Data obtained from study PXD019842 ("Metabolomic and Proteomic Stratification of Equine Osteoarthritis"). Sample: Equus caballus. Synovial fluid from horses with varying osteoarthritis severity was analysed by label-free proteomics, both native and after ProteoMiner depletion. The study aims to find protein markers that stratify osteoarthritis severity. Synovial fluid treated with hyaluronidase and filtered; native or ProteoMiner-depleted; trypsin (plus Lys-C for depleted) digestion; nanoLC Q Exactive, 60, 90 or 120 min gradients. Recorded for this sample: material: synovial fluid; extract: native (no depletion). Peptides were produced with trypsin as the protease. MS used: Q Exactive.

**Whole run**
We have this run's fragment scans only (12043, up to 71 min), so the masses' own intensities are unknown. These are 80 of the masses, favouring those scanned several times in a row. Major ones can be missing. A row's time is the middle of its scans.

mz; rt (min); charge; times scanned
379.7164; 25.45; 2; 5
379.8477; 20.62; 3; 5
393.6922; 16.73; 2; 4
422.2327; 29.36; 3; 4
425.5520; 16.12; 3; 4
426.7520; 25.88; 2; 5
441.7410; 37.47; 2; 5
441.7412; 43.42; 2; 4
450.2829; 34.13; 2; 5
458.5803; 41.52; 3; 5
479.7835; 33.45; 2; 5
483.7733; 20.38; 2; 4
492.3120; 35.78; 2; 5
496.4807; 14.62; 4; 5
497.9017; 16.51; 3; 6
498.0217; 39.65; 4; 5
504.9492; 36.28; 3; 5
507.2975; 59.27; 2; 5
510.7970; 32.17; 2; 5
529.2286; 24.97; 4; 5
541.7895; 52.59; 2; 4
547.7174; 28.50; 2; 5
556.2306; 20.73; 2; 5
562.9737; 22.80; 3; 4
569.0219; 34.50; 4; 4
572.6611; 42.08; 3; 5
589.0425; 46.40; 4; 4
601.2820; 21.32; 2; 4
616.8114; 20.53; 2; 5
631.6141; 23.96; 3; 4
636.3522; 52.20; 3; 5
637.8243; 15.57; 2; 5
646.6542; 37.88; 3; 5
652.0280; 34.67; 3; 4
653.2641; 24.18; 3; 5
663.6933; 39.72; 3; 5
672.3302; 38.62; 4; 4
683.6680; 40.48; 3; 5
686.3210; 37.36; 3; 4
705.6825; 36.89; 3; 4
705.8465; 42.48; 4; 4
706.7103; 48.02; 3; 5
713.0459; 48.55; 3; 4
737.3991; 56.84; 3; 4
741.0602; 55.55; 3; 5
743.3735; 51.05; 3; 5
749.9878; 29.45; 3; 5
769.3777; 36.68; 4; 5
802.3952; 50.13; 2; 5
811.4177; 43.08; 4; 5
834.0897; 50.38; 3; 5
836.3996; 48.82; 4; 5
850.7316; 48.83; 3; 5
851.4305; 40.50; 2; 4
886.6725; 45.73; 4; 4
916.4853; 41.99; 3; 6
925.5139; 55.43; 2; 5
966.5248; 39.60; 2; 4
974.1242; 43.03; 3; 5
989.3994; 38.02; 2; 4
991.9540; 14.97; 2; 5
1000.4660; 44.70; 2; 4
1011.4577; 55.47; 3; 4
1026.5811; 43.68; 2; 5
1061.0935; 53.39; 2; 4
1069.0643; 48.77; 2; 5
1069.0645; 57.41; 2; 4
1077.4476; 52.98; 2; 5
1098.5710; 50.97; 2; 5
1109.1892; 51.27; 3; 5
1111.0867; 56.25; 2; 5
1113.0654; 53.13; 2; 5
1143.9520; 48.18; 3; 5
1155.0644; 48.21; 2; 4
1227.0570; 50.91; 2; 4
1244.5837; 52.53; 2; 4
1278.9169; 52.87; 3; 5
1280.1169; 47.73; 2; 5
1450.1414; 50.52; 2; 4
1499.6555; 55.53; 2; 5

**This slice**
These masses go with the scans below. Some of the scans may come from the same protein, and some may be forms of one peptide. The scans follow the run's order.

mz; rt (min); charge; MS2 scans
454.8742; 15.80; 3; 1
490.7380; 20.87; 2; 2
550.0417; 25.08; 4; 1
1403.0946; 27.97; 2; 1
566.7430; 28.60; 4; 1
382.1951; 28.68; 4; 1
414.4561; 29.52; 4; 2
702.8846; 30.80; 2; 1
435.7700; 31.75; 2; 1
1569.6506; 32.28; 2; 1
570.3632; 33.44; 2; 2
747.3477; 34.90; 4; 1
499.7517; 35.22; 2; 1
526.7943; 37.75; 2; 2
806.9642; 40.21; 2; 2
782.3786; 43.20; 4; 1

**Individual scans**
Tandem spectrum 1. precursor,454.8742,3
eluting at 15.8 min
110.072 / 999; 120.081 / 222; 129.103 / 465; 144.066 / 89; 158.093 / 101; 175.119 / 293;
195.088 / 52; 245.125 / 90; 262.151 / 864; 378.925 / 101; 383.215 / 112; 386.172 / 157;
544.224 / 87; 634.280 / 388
Peak labels:
175.119,y1
262.151,y2
634.280,y6
386.172,y7^2
544.224,y11^2
158.093,y1-NH3
245.125,y2-NH3
195.088,internal GH
110.072,imm. H
120.081,imm. F
ID: KFGDSGHGAEDSR (prob. 0.90)

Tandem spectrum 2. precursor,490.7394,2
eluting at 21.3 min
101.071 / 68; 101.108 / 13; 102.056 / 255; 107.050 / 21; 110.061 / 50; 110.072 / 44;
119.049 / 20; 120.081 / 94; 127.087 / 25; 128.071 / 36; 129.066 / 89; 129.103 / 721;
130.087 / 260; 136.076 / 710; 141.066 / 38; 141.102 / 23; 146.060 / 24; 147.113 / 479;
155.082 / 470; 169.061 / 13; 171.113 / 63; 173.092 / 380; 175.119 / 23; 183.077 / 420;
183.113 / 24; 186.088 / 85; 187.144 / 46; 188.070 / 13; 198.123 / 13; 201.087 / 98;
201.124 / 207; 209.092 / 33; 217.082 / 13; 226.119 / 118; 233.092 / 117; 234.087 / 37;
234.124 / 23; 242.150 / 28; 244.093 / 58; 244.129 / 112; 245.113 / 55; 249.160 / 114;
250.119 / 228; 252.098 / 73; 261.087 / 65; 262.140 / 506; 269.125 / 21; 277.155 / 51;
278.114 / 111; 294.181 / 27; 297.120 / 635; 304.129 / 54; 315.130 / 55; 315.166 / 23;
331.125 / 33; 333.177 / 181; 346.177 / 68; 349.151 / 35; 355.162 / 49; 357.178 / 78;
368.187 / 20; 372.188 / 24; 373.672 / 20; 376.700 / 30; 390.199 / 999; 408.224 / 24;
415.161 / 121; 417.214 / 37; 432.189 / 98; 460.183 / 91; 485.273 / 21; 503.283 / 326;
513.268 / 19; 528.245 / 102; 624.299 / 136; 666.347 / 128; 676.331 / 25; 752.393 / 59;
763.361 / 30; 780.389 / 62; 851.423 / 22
Peak labels:
147.113,y1
262.140,y2
333.177,y3
390.199,y4
503.283,y5
666.347,y6
780.389,y7
851.423,y8
201.087,b2
315.130,b3
129.103,y1-H2O
130.087,y1-NH3
244.129,y2-H2O
245.113,y2-NH3
315.166,y3-H2O
372.188,y4-H2O
485.273,y5-H2O
763.361,y7-NH3
417.214,y8-H2O^2
183.077,b2-H2O
297.120,b3-H2O
460.183,b4-H2O
102.056,a1
173.092,a2
101.071,internal GA-CO
129.066,internal GA
171.113,internal IG
186.088,internal AN
242.150,internal IGA
244.093,internal GAD
249.160,internal YI-CO
250.119,internal NY-CO
277.155,internal YI
278.114,internal NY
349.151,internal ANY
357.178,internal IGAD
101.108,imm. K
136.076,imm. Y
ID: EANYIGADK (prob. 0.99)

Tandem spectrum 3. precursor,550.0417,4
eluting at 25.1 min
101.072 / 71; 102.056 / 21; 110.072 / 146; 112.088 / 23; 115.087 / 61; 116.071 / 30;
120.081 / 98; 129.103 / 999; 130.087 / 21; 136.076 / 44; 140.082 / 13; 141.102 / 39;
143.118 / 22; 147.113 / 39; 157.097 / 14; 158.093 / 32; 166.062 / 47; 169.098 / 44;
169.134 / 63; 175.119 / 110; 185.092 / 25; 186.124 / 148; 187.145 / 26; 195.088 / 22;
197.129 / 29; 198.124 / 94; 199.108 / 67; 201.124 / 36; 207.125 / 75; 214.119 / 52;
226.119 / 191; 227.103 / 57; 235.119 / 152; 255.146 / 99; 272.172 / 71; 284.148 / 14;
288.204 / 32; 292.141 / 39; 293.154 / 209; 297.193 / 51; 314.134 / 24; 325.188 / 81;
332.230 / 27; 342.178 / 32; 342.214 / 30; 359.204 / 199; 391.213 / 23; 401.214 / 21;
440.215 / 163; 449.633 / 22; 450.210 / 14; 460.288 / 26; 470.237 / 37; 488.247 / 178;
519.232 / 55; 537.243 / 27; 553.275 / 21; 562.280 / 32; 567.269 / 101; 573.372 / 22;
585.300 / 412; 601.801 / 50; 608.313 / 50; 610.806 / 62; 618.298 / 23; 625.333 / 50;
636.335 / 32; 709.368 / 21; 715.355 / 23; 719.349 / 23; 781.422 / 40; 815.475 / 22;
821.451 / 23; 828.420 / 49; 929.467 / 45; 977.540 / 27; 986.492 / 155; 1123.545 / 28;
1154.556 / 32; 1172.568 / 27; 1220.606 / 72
Peak labels:
175.119,y1
272.172,y2
359.204,y3
488.247,y4
585.300,y5
293.154,y5^2
828.420,y8
929.467,y9
986.492,y10
1123.545,y11
562.280,y11^2
1220.606,y12
610.806,y12^2
157.097,b1
214.119,b2
342.214,b3
781.422,b7
391.213,b7^2
977.540,b9
158.093,y1-NH3
255.146,y2-NH3
342.178,y3-NH3
470.237,y4-H2O
284.148,y5-H2O^2
553.275,y11-H2O^2
601.801,y12-H2O^2
325.188,b3-NH3
129.103,a1
186.124,a2
169.134,internal PV-CO
185.092,internal SP
195.088,internal HG
197.129,internal PV
198.124,internal PQ-CO
199.108,internal PE-CO
207.125,internal PH-CO
226.119,internal PQ
227.103,internal PE
235.119,internal PH
292.141,internal PHG
314.134,internal PES
440.215,internal PQVD
450.210,internal PHGTG
537.243,internal PHGTGS
636.335,internal PQVDPV
101.072,imm. Q
102.056,imm. E
110.072,imm. H
112.088,imm. R-NH3
ID: (cam)-VGKPQVDPVPHGTGSVPESPR (prob. 0.85)

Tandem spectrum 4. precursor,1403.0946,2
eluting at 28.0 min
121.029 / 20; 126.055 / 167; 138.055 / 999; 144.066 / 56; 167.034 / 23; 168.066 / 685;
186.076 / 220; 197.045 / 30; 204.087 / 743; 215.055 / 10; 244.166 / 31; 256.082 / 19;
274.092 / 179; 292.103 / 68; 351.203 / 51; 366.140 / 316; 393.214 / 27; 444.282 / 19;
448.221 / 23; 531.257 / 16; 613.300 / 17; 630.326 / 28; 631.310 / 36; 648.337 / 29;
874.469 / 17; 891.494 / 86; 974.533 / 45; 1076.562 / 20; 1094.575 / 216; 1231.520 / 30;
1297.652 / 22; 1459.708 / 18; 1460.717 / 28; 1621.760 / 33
Peak labels:
244.166,y2
444.282,y4
448.221,b4
648.337,b6
630.326,b6-H2O
631.310,b6-NH3
138.055,oxonium HexNAc fragment
144.066,oxonium HexNAc fragment
168.066,oxonium HexNAc-2H2O
186.076,oxonium HexNAc-H2O
204.087,oxonium HexNAc
274.092,oxonium NeuAc-H2O
292.103,oxonium NeuAc
366.140,oxonium HexHexNAc
891.494,Y0
1094.575,Y1
1297.652,Y2
1459.708,Y3
1621.760,Y4
1460.717,Y3+i
ID: YAN(HexNAc4Hex5NeuAc1)VSLPK (prob. 0.90)

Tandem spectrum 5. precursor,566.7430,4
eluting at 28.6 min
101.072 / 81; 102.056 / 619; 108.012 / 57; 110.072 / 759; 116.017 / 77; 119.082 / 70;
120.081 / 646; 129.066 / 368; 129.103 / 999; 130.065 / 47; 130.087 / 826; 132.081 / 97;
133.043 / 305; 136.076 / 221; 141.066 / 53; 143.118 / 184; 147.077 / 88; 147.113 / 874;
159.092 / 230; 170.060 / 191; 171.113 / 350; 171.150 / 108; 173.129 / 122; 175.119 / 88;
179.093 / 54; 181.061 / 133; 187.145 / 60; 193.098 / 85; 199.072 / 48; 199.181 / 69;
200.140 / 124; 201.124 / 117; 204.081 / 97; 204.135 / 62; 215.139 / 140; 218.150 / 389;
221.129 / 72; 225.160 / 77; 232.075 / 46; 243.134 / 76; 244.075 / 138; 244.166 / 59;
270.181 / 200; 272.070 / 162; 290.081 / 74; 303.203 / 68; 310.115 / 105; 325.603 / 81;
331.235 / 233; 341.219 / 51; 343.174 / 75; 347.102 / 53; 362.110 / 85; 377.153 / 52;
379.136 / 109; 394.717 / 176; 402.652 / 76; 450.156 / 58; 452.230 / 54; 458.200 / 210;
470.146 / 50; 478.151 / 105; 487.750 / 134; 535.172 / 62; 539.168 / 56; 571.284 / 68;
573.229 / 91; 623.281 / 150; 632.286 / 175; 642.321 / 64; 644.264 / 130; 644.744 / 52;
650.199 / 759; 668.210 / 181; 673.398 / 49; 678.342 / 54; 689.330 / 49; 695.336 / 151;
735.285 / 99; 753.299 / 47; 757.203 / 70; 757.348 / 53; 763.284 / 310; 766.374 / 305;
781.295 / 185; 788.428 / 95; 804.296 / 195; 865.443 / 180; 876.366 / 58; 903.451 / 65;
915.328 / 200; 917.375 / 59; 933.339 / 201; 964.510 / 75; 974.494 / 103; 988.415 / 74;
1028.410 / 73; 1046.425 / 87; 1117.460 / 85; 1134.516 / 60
Peak labels: -
ID: no reliable match

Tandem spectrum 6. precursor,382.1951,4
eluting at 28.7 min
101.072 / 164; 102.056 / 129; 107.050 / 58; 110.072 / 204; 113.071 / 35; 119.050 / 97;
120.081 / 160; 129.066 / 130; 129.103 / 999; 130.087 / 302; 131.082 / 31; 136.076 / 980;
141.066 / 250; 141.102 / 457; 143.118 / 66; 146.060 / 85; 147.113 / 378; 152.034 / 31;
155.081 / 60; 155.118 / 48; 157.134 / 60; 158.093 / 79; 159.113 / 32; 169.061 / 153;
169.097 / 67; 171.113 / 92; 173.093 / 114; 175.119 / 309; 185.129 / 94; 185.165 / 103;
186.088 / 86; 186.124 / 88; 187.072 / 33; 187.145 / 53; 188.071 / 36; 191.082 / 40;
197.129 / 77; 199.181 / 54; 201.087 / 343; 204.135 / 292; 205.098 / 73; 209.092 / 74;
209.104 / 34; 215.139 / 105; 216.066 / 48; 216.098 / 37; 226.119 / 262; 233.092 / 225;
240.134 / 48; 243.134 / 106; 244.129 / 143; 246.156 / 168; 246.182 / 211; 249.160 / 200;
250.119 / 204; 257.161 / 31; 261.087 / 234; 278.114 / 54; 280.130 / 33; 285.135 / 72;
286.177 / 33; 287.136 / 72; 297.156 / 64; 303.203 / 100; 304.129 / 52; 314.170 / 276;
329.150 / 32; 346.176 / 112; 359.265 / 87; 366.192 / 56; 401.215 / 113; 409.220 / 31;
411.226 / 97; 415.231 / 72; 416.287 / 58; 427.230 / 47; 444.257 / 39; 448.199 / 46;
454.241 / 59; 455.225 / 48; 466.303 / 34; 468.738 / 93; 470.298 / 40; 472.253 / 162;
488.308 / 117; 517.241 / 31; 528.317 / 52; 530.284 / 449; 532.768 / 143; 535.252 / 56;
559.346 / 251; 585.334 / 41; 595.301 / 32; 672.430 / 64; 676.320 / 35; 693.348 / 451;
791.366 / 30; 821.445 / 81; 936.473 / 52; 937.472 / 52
Peak labels:
175.119,y1
246.156,y2
530.284,y4
693.348,y5
821.445,y6
411.226,y6^2
936.473,y7
468.738,y7^2
532.768,y9^2
186.088,b2
676.320,b12^2
366.192,y3-NH3
169.061,b2-NH3
158.093,a2
448.199,internal YFH
110.072,imm. H
120.081,imm. F
136.076,imm. Y
937.472,y7+i
ID: ANYIGADKYFHAR (prob. 0.99)

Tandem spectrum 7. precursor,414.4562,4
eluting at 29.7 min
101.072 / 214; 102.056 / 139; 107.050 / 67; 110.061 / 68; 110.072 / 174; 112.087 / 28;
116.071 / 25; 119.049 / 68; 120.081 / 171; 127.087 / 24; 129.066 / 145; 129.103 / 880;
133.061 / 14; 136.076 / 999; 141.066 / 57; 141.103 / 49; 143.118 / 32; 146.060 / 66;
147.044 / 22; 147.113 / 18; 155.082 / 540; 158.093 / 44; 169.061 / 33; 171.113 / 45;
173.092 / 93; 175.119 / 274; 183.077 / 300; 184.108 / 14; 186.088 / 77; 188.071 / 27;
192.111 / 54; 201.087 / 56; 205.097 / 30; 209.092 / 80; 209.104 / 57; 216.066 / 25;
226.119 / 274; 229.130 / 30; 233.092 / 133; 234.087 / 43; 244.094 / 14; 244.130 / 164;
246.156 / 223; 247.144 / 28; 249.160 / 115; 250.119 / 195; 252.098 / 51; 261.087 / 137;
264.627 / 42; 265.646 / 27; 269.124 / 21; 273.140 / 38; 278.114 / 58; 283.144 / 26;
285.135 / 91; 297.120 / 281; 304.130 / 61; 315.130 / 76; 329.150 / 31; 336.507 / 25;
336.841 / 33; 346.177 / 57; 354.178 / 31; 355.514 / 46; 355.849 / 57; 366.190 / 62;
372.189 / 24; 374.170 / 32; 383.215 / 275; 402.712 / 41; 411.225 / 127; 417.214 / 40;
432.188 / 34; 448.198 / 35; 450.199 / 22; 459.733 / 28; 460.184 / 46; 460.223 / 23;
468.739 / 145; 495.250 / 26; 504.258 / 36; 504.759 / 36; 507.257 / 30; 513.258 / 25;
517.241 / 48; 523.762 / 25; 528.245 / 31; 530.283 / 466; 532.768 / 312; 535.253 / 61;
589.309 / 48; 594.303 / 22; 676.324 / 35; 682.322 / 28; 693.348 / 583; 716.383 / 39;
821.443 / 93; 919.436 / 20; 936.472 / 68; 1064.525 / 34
Against scan 6, this peptide measures about 129.04 Da heavier. The peaks in common include scan 6's y2, y4, y5, y6, y6^2, y7, y7^2 and y9^2. Moved by the same mass: that scan's b2 to 315.130 (b3 here).
Peak labels:
175.119,y1
246.156,y2
383.215,y3
192.111,y3^2
530.283,y4
265.646,y4^2
693.348,y5
821.443,y6
411.225,y6^2
936.472,y7
468.739,y7^2
504.258,y8^2
336.507,y8^3
1064.525,y9
532.768,y9^2
355.514,y9^3
589.309,y10^2
201.087,b2
315.130,b3
158.093,y1-NH3
229.130,y2-NH3
366.190,y3-NH3
513.258,y4-NH3
676.324,y5-NH3
402.712,y6-NH3^2
919.436,y7-NH3
459.733,y7-H2O^2
460.223,y7-NH3^2
495.250,y8-H2O^2
523.762,y9-H2O^2
183.077,b2-H2O
297.120,b3-H2O
460.184,b4-H2O
102.056,a1
173.092,a2
101.072,internal GA-CO
129.066,internal GA
143.118,internal IG-CO
171.113,internal IG
186.088,internal AN
209.104,internal HA
244.094,internal GAD
244.130,internal DK
250.119,internal NY-CO
278.114,internal NY
285.135,internal FH
372.189,internal GADK
448.198,internal YFH
110.072,imm. H
112.087,imm. R-NH3
120.081,imm. F
136.076,imm. Y
355.849,y9^3+i
504.759,y8^2+i
ID: EANYIGADKYFHAR (prob. 0.99)

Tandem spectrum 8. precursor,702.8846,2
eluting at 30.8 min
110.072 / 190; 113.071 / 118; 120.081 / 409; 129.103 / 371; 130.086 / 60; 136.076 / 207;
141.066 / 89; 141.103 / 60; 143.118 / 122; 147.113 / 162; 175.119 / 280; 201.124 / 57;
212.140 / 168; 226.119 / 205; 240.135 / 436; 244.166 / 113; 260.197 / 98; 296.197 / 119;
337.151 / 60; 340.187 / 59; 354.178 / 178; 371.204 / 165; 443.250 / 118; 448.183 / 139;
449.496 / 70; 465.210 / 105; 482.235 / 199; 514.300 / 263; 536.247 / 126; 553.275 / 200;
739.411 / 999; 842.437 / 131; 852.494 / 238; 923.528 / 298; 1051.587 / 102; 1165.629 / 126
Peak labels:
175.119,y1
514.300,y4
739.411,y6
852.494,y7
923.528,y8
1051.587,y9
1165.629,y10
240.135,b2
354.178,b3
482.235,b4
553.275,b5
337.151,b3-NH3
465.210,b4-NH3
536.247,b5-NH3
212.140,a2
226.119,internal PQ
340.187,internal PIE
ID: (+26)-VNNQALPQPIER (prob. 0.65)

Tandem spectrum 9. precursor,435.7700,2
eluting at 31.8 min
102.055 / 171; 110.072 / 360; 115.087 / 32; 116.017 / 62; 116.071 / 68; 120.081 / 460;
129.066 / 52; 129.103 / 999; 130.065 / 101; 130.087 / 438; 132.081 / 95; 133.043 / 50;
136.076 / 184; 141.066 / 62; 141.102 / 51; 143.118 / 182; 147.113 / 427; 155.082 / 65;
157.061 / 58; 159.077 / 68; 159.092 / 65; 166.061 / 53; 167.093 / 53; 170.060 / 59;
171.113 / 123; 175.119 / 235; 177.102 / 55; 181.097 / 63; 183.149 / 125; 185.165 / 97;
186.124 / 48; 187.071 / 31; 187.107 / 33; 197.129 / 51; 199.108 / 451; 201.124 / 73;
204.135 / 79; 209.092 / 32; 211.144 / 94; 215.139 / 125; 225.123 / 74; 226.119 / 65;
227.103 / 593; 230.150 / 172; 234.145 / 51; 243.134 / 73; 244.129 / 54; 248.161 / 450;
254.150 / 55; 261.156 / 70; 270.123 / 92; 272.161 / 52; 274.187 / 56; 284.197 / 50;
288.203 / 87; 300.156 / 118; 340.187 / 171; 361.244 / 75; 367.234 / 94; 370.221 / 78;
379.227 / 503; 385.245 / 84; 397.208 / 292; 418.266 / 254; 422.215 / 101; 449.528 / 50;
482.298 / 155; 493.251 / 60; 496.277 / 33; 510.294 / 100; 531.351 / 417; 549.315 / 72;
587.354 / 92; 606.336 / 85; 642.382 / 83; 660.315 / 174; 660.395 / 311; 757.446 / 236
Peak labels:
147.113,y1
248.161,y2
361.244,y3
418.266,y4
531.351,y5
660.395,y6
757.446,y7
379.227,y7^2
211.144,b2
340.187,b3
510.294,b5
129.103,y1-H2O
130.087,y1-NH3
230.150,y2-H2O
201.124,y4-NH3^2
642.382,y6-H2O
370.221,y7-H2O^2
183.149,a2
482.298,a5
254.150,internal GIT-H2O
272.161,internal GIT
284.197,internal LGI
300.156,internal ELG
385.245,internal LGIT
397.208,internal PELG
102.055,imm. E
ID: LPELGITK (prob. 0.99)

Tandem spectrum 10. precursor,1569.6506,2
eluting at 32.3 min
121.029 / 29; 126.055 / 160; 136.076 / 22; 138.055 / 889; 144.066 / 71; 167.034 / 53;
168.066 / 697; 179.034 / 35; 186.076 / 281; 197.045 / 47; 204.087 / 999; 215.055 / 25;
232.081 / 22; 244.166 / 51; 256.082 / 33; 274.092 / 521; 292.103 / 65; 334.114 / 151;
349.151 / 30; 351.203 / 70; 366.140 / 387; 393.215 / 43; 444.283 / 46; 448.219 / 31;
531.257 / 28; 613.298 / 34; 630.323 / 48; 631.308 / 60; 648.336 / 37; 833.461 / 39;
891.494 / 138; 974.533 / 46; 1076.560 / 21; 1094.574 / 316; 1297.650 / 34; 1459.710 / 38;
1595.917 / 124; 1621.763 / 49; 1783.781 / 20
Peak labels:
244.166,y2
444.283,y4
349.151,b3
448.219,b4
648.336,b6
630.323,b6-H2O
631.308,b6-NH3
138.055,oxonium HexNAc fragment
144.066,oxonium HexNAc fragment
168.066,oxonium HexNAc-2H2O
186.076,oxonium HexNAc-H2O
204.087,oxonium HexNAc
274.092,oxonium NeuAc-H2O
292.103,oxonium NeuAc
366.140,oxonium HexHexNAc
891.494,Y0
1094.574,Y1
1297.650,Y2
1459.710,Y3
1621.763,Y4
136.076,imm. Y
ID: YAN(HexNAc5Hex4NeuAc2)VSLPK via the M+1 peak (prob. 0.90)

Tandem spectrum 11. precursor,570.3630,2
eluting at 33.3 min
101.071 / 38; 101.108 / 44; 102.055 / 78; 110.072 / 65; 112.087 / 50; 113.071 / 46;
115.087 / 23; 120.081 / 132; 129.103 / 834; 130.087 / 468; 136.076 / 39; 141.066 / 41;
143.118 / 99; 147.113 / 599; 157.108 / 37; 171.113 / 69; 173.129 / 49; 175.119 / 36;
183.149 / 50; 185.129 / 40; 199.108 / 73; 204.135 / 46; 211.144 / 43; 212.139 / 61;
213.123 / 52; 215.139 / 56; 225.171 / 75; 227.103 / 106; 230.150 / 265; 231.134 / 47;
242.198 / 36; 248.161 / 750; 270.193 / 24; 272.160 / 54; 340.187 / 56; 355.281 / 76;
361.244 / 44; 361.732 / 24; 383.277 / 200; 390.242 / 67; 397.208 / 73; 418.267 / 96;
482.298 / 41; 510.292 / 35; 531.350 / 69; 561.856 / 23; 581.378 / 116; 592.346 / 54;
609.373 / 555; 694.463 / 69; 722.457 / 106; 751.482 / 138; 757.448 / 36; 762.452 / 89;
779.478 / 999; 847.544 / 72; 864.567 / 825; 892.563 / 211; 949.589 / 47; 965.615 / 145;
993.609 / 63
Against scan 9, the neutral mass is about 269.19 Da heavier. Recurring here: that scan's y1, y2, y3, y4, y5 and y7. Moved by the same mass: that scan's b3 to 609.373 (b5 here), b5 to 779.478 (b7 here).
Peak labels:
147.113,y1
248.161,y2
361.244,y3
418.267,y4
531.350,y5
757.448,y7
270.193,b2
383.277,b3
609.373,b5
722.457,b6
361.732,b6^2
779.478,b7
390.242,b7^2
892.563,b8
993.609,b9
129.103,y1-H2O
130.087,y1-NH3
230.150,y2-H2O
231.134,y2-NH3
592.346,b5-NH3
762.452,b7-NH3
242.198,a2
355.281,a3
581.378,a5
694.463,a6
751.482,a7
864.567,a8
965.615,a9
143.118,internal LG-CO
171.113,internal LG
183.149,internal LP-CO
199.108,internal PE-CO
211.144,internal LP
215.139,internal IT
227.103,internal PE
272.160,internal GIT
340.187,internal LPE
397.208,internal PELG
510.292,internal PELGI
101.108,imm. K
102.055,imm. E
112.087,imm. R-NH3
ID: RILPELGITK (prob. 0.99)

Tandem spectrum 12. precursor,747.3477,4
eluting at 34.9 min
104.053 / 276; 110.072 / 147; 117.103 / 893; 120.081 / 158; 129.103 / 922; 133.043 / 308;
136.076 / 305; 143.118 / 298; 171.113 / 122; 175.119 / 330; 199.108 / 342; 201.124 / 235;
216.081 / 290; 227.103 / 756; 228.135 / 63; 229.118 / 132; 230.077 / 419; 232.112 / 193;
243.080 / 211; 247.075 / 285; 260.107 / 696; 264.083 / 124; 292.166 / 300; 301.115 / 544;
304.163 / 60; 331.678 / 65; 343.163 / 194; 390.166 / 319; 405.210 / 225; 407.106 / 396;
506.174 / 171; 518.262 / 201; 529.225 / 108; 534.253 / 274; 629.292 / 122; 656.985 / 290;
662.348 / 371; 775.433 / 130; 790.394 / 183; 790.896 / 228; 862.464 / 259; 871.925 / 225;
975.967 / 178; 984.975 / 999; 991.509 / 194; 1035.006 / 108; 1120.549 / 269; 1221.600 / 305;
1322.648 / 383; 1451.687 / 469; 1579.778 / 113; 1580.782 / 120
Peak labels:
175.119,y1
304.163,y2
405.210,y3
534.253,y4
662.348,y5
331.678,y5^2
775.433,y6
862.464,y7
991.509,y8
1120.549,y9
1221.600,y10
1322.648,y11
1451.687,y12
1579.778,y13
790.394,y13^2
871.925,y14^2
984.975,y16^2
656.985,y16^3
260.107,b2
506.174,b4
975.967,y16-H2O^2
232.112,a2
143.118,internal AV-CO
171.113,internal AV
199.108,internal PE-CO
201.124,internal SI
227.103,internal PE
228.135,internal LN
229.118,internal DL
230.077,internal ND
247.075,internal MD
292.166,internal YK
301.115,internal NDA
343.163,internal DLN
390.166,internal PEY
407.106,internal C(cam)MD
518.262,internal PEYK
104.053,imm. M
133.043,imm. C(cam)
136.076,imm. Y
790.896,y13^2+i
1580.782,y13+i
ID: VC(cam)MDLNDAVPEYKETTEESIKETER (prob. 0.99)

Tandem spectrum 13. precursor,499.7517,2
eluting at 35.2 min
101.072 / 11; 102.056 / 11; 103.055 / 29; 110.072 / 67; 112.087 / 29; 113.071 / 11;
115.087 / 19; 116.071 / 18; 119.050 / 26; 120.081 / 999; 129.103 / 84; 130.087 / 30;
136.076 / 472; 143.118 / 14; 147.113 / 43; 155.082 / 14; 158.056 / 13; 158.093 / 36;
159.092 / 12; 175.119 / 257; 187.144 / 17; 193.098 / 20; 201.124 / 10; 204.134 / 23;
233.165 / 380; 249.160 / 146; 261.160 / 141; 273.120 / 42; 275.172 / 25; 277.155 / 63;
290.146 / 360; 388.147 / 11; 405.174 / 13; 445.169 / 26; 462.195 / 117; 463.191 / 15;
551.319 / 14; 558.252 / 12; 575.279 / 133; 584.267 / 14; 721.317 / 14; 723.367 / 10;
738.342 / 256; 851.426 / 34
Peak labels:
175.119,y1
290.146,y2
405.174,y3
462.195,y4
575.279,y5
738.342,y6
851.426,y7
261.160,b2
158.093,y1-NH3
273.120,y2-NH3
388.147,y3-NH3
445.169,y4-NH3
558.252,y5-NH3
721.317,y6-NH3
233.165,a2
249.160,internal LY-CO
277.155,internal LY
112.087,imm. R-NH3
120.081,imm. F
136.076,imm. Y
ID: FLYLGDDR (prob. 0.99)

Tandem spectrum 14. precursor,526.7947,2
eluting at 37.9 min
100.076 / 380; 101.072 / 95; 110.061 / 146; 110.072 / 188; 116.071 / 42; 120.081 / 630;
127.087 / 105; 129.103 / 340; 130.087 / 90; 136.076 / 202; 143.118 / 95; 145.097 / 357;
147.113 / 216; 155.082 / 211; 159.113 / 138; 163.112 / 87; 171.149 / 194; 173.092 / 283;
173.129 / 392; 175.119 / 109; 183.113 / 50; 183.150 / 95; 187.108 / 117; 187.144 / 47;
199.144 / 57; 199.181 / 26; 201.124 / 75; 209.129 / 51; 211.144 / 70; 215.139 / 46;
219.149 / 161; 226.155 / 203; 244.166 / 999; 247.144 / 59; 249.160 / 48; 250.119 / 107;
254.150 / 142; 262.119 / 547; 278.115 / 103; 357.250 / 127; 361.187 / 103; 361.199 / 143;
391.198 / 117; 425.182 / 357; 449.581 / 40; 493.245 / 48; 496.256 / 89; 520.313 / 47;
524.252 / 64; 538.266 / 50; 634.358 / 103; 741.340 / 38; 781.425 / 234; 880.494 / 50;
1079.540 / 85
Peak labels:
147.113,y1
244.166,y2
357.250,y3
520.313,y4
634.358,y5
781.425,y6
880.494,y7
173.092,b2
129.103,y1-H2O
130.087,y1-NH3
226.155,y2-H2O
155.082,b2-H2O
254.150,b3-H2O
145.097,a2
173.129,internal TV-CO
183.113,internal TV-H2O
183.150,internal LP-CO
201.124,internal TV
211.144,internal LP
219.149,internal VF-CO
247.144,internal VF
250.119,internal NY-CO
262.119,internal FN
278.115,internal NY
361.187,internal VFN
391.198,internal NYL
425.182,internal FNY
524.252,internal VFNY
538.266,internal FNYL
120.081,imm. F
136.076,imm. Y
ID: ATVFNYLPK (prob. 0.99)

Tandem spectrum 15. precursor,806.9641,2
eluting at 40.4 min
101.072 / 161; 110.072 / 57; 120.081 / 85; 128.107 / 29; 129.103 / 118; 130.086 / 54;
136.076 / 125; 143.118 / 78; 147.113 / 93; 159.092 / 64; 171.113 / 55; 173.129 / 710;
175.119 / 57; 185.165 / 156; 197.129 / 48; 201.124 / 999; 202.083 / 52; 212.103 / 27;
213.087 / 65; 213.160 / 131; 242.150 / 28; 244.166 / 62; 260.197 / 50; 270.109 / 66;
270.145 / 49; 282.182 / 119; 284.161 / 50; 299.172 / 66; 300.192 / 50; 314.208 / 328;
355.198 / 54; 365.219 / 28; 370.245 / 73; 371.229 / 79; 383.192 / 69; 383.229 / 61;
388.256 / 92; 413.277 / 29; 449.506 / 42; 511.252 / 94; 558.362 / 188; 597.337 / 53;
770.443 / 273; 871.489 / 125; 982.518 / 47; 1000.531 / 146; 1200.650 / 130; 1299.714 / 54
Peak labels:
147.113,y1
260.197,y2
388.256,y3
558.362,y5
770.443,y7
871.489,y8
1000.531,y9
1200.650,y11
1299.714,y12
201.124,b2
314.208,b3
413.277,b4
129.103,y1-H2O
130.086,y1-NH3
370.245,y3-H2O
371.229,y3-NH3
982.518,y9-H2O
173.129,a2
143.118,internal GI-CO
171.113,internal GI
185.165,internal VI-CO
213.087,internal PD
213.160,internal VI
242.150,internal IQ
270.109,internal PDG
282.182,internal IVS-H2O
299.172,internal GIQ
300.192,internal IVS
383.192,internal PDGI
511.252,internal PDGIQ
101.072,imm. Q
ID: TVIVSIETPDGIQIK (prob. 0.99)

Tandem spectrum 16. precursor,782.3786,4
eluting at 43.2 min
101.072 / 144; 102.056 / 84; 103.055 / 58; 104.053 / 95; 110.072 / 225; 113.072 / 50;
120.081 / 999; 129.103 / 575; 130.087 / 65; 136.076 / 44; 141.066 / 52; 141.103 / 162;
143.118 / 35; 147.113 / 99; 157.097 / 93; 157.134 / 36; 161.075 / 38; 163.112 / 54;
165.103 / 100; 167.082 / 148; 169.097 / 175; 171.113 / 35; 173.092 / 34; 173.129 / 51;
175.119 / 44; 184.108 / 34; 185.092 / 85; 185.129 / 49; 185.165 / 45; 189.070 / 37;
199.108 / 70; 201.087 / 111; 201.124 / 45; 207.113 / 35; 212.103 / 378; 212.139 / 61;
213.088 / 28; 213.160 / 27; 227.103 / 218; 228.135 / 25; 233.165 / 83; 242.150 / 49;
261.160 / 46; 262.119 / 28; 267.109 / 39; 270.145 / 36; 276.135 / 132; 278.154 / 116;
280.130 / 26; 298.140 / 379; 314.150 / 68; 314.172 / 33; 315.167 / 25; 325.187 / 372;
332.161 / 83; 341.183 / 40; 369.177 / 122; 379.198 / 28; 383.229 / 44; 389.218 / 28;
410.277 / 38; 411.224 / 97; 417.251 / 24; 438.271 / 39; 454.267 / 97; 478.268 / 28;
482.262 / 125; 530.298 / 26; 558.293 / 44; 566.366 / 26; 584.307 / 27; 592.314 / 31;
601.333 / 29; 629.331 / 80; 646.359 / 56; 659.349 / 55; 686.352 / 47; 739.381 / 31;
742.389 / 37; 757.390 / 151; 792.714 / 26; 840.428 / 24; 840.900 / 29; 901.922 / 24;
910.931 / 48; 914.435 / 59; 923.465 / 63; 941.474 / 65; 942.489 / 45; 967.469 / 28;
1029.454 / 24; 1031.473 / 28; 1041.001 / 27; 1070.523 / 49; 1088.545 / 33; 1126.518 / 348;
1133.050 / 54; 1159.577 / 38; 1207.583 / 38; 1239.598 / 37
Peak labels: -
ID: unidentified

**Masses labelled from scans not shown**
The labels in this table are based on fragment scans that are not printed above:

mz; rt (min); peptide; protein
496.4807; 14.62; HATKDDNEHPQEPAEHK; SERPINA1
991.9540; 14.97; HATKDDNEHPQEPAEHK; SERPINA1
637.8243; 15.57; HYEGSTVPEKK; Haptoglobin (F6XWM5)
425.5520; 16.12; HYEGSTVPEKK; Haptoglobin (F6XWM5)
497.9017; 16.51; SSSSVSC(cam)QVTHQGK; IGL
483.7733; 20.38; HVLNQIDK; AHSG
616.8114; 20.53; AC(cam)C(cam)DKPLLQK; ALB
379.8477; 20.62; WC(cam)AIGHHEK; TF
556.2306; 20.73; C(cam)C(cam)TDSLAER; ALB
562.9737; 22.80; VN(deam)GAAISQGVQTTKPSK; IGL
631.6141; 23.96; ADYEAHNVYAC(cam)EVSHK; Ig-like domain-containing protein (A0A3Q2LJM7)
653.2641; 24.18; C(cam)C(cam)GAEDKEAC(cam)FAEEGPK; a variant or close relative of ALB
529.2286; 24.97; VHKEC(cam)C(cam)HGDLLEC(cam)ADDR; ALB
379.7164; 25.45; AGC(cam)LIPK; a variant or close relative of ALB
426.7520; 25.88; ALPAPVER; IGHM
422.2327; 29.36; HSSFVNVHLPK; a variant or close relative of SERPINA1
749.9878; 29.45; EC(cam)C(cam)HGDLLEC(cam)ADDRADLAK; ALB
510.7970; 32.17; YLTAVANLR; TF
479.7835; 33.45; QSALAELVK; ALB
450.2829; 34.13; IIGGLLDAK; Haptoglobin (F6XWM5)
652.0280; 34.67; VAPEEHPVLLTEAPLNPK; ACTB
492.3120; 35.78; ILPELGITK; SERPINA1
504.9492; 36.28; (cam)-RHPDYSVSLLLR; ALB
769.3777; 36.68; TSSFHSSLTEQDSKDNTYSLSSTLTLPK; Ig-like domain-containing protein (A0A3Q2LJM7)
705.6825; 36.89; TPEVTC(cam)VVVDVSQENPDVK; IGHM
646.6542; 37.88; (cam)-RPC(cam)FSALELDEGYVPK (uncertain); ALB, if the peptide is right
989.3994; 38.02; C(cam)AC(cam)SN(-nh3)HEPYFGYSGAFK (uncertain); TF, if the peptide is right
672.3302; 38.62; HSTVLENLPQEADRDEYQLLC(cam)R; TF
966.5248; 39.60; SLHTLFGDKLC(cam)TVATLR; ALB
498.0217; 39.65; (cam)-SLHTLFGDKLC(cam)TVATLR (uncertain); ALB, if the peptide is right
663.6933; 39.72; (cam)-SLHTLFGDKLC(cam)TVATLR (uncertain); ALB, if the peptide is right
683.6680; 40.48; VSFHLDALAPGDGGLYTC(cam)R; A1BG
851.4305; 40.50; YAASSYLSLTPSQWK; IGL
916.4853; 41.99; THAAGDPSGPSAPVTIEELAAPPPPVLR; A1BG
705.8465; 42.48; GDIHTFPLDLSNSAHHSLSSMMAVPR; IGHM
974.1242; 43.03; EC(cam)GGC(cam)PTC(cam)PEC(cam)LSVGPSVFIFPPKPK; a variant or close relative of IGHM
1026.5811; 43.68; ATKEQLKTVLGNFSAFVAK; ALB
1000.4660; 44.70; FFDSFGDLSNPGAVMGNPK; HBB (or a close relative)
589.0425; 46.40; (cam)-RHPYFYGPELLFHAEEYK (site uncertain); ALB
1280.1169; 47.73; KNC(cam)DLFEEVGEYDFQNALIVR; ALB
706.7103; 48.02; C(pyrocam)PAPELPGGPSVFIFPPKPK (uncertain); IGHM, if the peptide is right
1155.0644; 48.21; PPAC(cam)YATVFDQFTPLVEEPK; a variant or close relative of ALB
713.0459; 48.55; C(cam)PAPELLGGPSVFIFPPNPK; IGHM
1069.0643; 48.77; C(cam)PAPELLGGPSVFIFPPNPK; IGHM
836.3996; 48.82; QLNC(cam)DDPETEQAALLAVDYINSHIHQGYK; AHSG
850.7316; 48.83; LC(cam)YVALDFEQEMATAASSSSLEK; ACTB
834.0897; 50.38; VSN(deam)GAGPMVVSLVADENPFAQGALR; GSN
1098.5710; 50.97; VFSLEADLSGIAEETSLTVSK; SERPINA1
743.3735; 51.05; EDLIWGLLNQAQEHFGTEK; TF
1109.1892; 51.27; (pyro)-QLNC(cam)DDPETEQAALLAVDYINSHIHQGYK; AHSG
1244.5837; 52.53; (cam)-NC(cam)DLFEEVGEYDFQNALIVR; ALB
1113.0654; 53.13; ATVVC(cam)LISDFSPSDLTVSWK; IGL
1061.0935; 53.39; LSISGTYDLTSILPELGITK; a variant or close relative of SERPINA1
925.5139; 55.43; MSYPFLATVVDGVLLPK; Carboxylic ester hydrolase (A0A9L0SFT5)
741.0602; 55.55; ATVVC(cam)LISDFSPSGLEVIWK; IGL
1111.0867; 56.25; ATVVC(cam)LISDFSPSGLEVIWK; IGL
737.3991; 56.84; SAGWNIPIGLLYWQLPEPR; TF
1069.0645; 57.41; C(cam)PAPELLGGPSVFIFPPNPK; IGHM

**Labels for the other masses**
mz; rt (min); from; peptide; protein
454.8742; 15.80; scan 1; KFGDSGHGAEDSR; Serum amyloid A protein (F6ZPQ6)
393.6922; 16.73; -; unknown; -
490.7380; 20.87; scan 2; EANYIGADK; Serum amyloid A protein (F6ZPQ6)
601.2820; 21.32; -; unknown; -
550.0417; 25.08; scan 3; (cam)-VGKPQVDPVPHGTGSVPESPR; FGA
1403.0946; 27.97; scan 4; YAN(HexNAc4Hex5NeuAc1)VSLPK; SERPINA1
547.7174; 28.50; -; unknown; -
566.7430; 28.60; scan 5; unknown; -
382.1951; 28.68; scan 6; ANYIGADKYFHAR; Serum amyloid A protein (F6ZPQ6)
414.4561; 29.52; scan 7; EANYIGADKYFHAR; Serum amyloid A protein (F6ZPQ6)
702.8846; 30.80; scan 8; (+26)-VNNQALPQPIER (uncertain); IGHM, if the peptide is right
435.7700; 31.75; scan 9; LPELGITK; SERPINA1
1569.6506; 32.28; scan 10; YAN(HexNAc5Hex4NeuAc2)VSLPK via the M+1 peak; SERPINA1
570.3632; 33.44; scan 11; RILPELGITK; SERPINA1
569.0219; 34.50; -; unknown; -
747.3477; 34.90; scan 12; VC(cam)MDLNDAVPEYKETTEESIKETER; GDA
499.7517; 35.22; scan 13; FLYLGDDR; GDA
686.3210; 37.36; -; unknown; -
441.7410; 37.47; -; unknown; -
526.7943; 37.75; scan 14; ATVFNYLPK; A2M
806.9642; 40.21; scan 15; TVIVSIETPDGIQIK; Complement C3 (A0A9L0RG95)
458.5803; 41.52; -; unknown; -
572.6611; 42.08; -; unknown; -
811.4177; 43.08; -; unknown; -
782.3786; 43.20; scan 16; unknown; -
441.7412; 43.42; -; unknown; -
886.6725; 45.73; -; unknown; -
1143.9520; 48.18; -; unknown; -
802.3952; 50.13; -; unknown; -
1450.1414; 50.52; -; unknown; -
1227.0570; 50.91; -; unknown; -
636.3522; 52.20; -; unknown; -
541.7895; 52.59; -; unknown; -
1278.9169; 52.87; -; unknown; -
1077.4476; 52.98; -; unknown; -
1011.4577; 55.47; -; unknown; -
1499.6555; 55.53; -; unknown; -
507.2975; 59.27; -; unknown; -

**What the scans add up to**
- Scans 1, 2, 6 and 7: 4 peptides of Serum amyloid A protein (LOC102150143, F6ZPQ6). These scans cover residues 42-55 and 89-101 of its 128 residues.
- Scans 4, 9, 10 and 11: 3 peptides of Serpin family A member 1 (SERPINA1, F7CYP1). These scans cover residues 310-317 and 328-337 of its 421 residues.
- Scans 12 and 13: 2 peptides of Guanine deaminase (GDA, A0A9L0RZV4). These scans cover residues 169-193 and 439-446 of its 465 residues.